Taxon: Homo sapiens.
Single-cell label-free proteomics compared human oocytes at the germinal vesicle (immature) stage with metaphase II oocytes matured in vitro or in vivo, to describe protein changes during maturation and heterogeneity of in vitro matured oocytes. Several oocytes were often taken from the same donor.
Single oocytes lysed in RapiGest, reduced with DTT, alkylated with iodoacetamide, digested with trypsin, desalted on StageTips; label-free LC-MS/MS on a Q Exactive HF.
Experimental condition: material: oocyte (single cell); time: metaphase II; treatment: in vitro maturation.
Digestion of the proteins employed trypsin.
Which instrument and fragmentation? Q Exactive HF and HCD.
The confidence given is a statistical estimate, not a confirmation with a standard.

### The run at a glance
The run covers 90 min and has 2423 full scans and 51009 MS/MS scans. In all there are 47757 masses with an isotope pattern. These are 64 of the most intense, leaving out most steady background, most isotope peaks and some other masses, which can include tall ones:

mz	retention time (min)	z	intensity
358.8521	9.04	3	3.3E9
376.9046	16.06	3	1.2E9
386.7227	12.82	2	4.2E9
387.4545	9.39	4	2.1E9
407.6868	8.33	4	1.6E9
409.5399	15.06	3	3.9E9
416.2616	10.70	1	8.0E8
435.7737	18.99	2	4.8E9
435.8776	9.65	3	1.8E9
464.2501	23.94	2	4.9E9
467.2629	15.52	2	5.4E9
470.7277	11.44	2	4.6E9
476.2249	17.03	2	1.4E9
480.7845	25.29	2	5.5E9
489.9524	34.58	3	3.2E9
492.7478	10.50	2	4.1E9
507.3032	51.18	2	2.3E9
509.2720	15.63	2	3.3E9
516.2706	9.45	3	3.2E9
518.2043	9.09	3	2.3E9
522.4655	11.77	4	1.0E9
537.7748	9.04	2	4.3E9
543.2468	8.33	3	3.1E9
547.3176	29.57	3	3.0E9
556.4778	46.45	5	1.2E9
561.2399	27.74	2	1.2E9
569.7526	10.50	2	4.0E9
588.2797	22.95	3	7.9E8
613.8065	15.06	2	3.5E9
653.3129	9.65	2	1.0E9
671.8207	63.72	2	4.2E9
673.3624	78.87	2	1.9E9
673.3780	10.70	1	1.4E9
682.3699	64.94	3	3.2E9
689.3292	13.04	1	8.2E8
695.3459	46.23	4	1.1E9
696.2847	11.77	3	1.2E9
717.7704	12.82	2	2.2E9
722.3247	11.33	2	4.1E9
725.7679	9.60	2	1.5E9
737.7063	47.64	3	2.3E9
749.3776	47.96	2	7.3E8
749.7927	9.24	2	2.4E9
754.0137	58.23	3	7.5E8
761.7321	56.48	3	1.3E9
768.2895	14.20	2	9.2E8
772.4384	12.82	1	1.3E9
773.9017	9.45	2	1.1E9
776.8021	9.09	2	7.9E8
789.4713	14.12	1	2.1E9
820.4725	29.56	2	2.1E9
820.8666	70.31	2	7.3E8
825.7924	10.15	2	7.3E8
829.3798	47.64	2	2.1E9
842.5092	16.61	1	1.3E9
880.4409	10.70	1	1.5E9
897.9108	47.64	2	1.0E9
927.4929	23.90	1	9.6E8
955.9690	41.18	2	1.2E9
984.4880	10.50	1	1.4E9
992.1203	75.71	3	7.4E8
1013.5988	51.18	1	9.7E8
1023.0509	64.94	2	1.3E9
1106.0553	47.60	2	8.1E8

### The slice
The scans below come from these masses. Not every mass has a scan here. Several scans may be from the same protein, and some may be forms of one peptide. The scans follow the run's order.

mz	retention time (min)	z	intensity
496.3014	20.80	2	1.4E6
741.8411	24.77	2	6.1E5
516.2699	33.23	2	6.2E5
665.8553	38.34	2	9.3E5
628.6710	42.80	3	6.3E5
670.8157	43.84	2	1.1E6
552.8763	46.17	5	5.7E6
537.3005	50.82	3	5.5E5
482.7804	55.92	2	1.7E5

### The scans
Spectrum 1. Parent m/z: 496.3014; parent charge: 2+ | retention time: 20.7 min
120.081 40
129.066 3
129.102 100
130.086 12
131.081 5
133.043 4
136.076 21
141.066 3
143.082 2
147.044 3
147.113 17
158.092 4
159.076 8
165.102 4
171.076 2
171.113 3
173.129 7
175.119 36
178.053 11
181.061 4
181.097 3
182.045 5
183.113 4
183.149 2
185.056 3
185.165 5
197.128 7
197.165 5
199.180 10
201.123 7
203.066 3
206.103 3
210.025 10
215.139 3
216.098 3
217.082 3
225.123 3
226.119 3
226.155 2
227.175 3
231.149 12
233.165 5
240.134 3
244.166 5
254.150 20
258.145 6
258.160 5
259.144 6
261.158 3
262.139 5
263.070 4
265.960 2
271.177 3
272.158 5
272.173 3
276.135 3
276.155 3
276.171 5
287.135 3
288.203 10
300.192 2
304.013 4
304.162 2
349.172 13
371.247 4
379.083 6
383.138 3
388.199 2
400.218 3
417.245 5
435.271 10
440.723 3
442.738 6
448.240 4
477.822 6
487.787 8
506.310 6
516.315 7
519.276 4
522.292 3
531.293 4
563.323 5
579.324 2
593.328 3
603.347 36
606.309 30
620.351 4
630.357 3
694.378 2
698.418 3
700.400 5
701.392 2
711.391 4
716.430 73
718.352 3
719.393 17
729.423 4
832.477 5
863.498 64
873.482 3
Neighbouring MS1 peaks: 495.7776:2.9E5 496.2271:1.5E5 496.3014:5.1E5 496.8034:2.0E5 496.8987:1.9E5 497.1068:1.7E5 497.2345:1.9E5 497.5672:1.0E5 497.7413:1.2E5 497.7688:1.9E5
Annotated peaks: 716.430: y6 | 863.498: y7 | 120.081: Imm-F | 603.347: y5 | 175.119: y1 | 487.787: p-NH3^2 | 516.315: y4 | 259.144: b2-NH3 | 258.160: b2-H2O | 417.245: y3 | 276.171: b2 | 371.247: b3-H2O | 158.092: y1-NH3 | 400.218: y3-NH3 | 698.418: y6-H2O | 287.135: y2-NH3 | 300.192: int. LSV | 304.162: y2
Peptide candidates:
#1 KFLSVLER (confident)
From: Epoxide hydrolase 1 (EPHX1, P07099)
Probably co-isolated: ASLISAVSDK, 2+, precursor 495.78. Ions: 147.113: y1 | 159.076: b2 | 262.139: y2 | 272.158: b3 | 349.172: y3 | 448.240: y4 | 519.276: y5 | 606.309: y6 | 719.393: y7 | 832.477: y8

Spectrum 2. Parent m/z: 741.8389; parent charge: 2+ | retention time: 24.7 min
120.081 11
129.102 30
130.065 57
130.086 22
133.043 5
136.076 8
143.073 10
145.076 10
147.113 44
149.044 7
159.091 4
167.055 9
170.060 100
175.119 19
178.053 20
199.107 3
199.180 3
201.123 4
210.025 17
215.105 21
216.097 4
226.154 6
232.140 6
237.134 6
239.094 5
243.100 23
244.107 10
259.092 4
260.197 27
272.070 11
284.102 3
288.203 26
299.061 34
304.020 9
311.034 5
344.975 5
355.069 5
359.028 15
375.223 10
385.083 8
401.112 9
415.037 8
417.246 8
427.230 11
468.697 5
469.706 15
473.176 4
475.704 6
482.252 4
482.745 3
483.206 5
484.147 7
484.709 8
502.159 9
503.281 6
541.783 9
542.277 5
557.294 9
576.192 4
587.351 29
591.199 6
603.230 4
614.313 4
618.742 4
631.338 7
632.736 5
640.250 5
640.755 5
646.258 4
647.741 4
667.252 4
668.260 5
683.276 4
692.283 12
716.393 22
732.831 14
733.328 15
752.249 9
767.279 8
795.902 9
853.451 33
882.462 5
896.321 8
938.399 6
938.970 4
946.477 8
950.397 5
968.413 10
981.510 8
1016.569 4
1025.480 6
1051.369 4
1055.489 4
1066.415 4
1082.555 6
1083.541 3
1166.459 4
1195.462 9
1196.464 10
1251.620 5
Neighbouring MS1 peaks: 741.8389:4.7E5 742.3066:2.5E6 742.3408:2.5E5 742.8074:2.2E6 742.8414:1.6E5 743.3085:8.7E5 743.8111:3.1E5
Annotated peaks: 853.451: y7 | 587.351: y5 | 288.203: y2 | 716.393: y6 | 175.119: y1 | 733.328: p-NH3^2 | 732.831: p-H2O^2 | 272.070: b3 | 427.230: y7^2 | 1196.464: b11 13C | 541.783: y9^2 | 502.159: b5 | 401.112: b4 | 1195.462: b11 | 981.510: y8 | 896.321: b8 | 767.279: b7 | 417.246: y3 | 484.147: b5-H2O | 1082.555: y9 | 482.252: y8-H2O^2 | 482.745: y8-NH3^2
Peptide candidates:
#1 C[Pyro-carbamidomethyl]GAETQHEGLELR (likely)
From: Guanine nucleotide-exchange factor SEC12 (PREB, Q9HCU5), if the peptide is right

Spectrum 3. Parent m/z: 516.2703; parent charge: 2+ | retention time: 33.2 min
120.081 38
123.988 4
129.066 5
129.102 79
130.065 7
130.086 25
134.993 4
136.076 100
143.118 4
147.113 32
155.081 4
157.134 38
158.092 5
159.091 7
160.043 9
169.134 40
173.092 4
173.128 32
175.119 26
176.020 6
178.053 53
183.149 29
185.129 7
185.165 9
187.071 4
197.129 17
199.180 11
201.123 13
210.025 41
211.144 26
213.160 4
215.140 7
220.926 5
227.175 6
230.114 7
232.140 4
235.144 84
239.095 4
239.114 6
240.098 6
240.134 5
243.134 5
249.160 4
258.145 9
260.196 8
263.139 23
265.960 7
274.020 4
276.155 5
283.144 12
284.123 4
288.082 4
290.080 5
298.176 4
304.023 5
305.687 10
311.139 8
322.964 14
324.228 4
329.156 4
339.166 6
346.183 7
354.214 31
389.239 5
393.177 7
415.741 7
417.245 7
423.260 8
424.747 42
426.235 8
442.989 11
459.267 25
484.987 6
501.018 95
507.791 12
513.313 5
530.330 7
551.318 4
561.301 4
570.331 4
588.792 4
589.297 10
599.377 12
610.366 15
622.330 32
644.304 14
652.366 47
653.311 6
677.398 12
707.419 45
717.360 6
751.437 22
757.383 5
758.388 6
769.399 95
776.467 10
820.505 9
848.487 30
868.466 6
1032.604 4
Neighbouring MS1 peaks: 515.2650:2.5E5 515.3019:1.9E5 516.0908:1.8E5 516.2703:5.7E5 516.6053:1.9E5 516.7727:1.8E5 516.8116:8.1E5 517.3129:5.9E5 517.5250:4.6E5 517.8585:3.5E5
Annotated peaks: 136.076: Imm-Y | 769.399: y6 | 235.144: a2 | 120.081: Imm-F | 622.330: y5 | 175.119: y1 | 459.267: y4 | 263.139: b2 | 346.183: y3 | 868.466: y7 | 158.092: y1-NH3 | 232.140: y2 | 329.156: y3-NH3
Peptide candidates:
#1 YVFYLNGR (confident)
From: NACHT, LRR and PYD domains-containing protein 14 (NLRP14, Q86W24)

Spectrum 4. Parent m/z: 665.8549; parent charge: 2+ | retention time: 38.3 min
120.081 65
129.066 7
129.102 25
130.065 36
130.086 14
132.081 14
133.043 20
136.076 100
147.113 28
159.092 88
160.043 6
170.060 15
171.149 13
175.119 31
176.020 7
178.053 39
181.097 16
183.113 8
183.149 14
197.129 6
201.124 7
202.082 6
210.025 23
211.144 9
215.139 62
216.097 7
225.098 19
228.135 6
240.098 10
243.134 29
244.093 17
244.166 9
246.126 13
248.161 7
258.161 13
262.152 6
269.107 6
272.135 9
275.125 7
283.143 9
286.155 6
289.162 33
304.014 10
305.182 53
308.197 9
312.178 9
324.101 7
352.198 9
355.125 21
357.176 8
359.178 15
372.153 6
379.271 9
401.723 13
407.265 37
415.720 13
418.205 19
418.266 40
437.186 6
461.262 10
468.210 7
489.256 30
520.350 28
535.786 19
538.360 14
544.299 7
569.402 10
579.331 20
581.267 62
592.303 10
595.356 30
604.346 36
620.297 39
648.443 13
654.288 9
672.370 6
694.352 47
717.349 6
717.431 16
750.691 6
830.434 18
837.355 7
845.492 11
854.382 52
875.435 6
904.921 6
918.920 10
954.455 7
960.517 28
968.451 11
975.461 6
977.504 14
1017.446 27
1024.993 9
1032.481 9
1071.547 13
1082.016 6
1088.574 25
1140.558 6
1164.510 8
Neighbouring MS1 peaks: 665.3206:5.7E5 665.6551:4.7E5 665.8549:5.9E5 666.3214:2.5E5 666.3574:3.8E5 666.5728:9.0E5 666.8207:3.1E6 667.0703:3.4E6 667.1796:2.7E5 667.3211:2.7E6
Annotated peaks: 159.092: Imm-W | 215.139: a2 | 305.182: y3 | 418.266: y4 | 604.346: y5 | 243.134: b2 | 960.517: y8 | 147.113: y1 | 1088.574: y9 | 129.102: y1-H2O | 535.786: y9-H2O^2 | 717.431: y6 | 130.086: y1-NH3 | 1071.547: y9-NH3 | 845.492: y7 | 357.176: int. DQL | 468.210: b4-H2O | 248.161: y2 | 372.153: int. QDQ
Peptide candidates:
#1 LEQDQLWIGTK (confident)
From: Ubiquitin domain-containing protein UBFD1 (UBFD1, O14562)
Probably co-isolated: LTHHMPLFYC[Carbamidomethyl]LYENR, 3+, precursor 665.32. Ions: 175.119: y1 | 289.162: y2 | 352.198: b3 | 418.205: y3 | 489.256: b4 | 581.267: y4 | 620.297: b5 | 694.352: y5 | 717.349: b6 | 830.434: b7 | 854.382: y6 | 977.504: b8 | 1017.446: y7 | 1164.510: y8

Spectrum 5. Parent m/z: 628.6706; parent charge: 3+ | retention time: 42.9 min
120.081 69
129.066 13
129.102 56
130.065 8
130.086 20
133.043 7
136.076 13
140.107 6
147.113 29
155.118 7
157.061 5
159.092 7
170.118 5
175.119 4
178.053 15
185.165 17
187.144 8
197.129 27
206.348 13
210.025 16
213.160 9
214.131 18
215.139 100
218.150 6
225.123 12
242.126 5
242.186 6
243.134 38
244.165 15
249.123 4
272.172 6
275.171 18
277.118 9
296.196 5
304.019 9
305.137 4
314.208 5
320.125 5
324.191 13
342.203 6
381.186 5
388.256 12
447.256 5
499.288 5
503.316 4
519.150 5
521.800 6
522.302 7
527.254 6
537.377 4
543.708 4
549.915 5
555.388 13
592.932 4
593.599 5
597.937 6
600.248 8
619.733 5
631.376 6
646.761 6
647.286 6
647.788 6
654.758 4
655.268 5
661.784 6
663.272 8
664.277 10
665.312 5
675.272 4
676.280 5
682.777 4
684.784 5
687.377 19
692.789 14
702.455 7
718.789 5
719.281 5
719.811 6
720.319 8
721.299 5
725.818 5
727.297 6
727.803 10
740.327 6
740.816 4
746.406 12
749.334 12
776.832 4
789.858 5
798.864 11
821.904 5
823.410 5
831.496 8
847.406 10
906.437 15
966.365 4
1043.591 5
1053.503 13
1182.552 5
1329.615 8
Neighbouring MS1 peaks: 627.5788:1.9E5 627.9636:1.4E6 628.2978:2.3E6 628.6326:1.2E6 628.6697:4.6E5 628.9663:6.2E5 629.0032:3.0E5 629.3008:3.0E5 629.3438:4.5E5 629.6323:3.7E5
Annotated peaks: 120.081: Imm-F | 129.102: y1-H2O | 147.113: y1 | 130.086: y1-NH3 | 906.437: y7 | 555.388: b5 | 1053.503: y8 | 746.406: y6 | 831.496: b7 | 1329.615: y10 | 133.043: Imm-C(cam) | 702.455: b6 | 242.186: b2 | 631.376: y5 | 527.254: y8^2 | 314.208: int. TLV | 296.196: int. TLV-H2O | 665.312: y10^2 | 821.904: y13^2 | 1182.552: y9 | 519.150: int. C[Carbamidomethyl]DQD | 537.377: b5-H2O | 503.316: y4
Peptide candidates:
#1 KLTLVFEFC[Carbamidomethyl]DQDLKK (confident)
From: Cyclin-dependent kinase 5 (CDK5, Q00535)

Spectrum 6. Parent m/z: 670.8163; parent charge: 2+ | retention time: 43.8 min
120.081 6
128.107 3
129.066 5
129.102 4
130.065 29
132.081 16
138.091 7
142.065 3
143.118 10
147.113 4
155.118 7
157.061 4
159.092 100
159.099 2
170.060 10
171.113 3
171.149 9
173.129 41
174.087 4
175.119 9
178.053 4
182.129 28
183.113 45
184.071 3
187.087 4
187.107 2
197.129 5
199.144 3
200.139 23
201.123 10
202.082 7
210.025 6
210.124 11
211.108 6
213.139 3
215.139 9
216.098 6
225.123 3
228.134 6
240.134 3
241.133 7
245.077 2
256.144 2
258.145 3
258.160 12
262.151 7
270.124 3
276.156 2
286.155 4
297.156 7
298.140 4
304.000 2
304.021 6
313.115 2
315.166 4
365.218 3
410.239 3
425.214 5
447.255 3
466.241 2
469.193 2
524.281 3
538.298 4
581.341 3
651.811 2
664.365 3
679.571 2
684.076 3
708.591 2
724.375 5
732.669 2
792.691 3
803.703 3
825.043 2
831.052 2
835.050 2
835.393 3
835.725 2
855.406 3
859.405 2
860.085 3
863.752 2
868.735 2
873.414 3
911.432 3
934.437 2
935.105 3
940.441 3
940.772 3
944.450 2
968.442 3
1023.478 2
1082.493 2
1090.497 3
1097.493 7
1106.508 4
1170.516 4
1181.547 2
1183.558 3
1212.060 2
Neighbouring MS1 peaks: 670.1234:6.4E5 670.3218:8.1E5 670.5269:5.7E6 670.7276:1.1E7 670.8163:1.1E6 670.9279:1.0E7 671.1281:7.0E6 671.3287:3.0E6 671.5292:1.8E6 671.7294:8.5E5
Annotated peaks: 159.092: Imm-W | 215.139: a2 | 175.119: y1 | 262.151: y2 | 1097.493: y8 | 724.375: y5 | 425.214: y3 | 538.298: y4 | 225.123: b2-H2O | 968.442: y7 | 469.193: b4-H2O
Peptide candidates:
#1 EIEDEWLYSR picked at isotope +1 (probable)
From: Developmental pluripotency-associated protein 3 (DPPA3, Q6W0C5)

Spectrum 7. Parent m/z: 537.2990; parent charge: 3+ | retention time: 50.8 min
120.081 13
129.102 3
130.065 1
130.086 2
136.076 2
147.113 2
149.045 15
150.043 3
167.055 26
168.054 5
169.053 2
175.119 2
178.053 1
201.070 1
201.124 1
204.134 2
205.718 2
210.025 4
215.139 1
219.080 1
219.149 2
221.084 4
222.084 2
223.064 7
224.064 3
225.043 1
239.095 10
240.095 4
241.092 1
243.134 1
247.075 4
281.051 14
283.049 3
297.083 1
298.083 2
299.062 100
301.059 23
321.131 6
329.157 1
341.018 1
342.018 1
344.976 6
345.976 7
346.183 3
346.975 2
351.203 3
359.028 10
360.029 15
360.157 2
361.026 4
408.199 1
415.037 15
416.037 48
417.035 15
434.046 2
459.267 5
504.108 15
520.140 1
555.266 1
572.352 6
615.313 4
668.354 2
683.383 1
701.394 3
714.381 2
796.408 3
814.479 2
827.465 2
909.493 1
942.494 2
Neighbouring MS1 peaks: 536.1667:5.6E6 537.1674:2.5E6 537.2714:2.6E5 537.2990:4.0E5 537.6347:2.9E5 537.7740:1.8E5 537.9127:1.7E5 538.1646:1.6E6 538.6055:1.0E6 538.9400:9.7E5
Annotated peaks: 120.081: Imm-F | 572.352: y5 | 459.267: y4 | 346.183: y3 | 796.408: b7 | 701.394: y6 | 351.203: y6^2 | 668.354: b6 | 175.119: y1 | 814.479: y7 | 555.266: b5 | 909.493: b8 | 329.157: y3-NH3 | 683.383: y6-H2O | 408.199: b4
Peptide candidates:
#1 NGVHFLQLELINGR (probable)
From: Guanine nucleotide-exchange factor SEC12 (PREB, Q9HCU5)
Probably co-isolated: MDLVTYFGK, 2+, precursor 537.27. Ions: 147.113: y1 | 204.134: y2 | 247.075: b2 | 360.157: b3 | 615.313: y5 | 714.381: y6 | 827.465: y7 | 942.494: y8

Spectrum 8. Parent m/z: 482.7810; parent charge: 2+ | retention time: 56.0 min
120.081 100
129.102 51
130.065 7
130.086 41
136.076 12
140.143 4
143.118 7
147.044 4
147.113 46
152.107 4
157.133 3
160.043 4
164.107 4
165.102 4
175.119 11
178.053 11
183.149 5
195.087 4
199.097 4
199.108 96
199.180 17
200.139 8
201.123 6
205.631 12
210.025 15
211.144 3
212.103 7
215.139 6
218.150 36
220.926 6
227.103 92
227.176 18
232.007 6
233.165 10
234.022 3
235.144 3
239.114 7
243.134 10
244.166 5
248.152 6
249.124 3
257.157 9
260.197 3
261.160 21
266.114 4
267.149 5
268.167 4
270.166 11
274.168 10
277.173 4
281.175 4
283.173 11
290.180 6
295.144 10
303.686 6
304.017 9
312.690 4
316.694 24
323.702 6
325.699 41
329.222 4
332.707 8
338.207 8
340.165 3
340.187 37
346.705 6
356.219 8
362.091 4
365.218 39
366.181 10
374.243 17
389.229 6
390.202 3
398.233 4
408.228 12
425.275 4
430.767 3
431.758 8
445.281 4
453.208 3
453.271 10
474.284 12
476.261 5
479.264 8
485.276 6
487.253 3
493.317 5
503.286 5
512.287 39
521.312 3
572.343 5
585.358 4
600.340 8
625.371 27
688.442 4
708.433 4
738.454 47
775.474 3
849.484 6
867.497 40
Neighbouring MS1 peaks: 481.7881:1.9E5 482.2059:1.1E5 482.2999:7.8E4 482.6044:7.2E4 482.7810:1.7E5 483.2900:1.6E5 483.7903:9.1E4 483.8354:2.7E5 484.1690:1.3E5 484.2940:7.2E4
Annotated peaks: 340.187: b3 | 625.371: y5 | 175.119: y1 | 453.271: b4 | 243.134: b2 | 215.139: a2 | 425.275: a4
Peptide candidates:
#1 [Acetyl]-SIPLHSLR (unlikely)
#2 EDLIKFAK picked at isotope +1 (unlikely)
More than one sequence is compatible with the scan.
From: Retrotransposon Gag-like protein 9 (RTL9, Q8NET4), if the peptide is right

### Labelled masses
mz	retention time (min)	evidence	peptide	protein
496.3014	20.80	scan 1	KFLSVLER	EPHX1
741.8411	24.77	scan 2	C[Pyro-carbamidomethyl]GAETQHEGLELR (uncertain)	PREB, if the peptide is right
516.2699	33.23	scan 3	YVFYLNGR	NLRP14
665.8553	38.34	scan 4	LEQDQLWIGTK	UBFD1
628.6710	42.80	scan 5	KLTLVFEFC[Carbamidomethyl]DQDLKK	CDK5
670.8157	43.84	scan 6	EIEDEWLYSR picked at isotope +1	DPPA3
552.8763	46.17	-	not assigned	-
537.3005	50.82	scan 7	NGVHFLQLELINGR	PREB
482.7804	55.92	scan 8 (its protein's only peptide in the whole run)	[Acetyl]-SIPLHSLR (only a guess)	RTL9, if the peptide is right (rests on one peptide)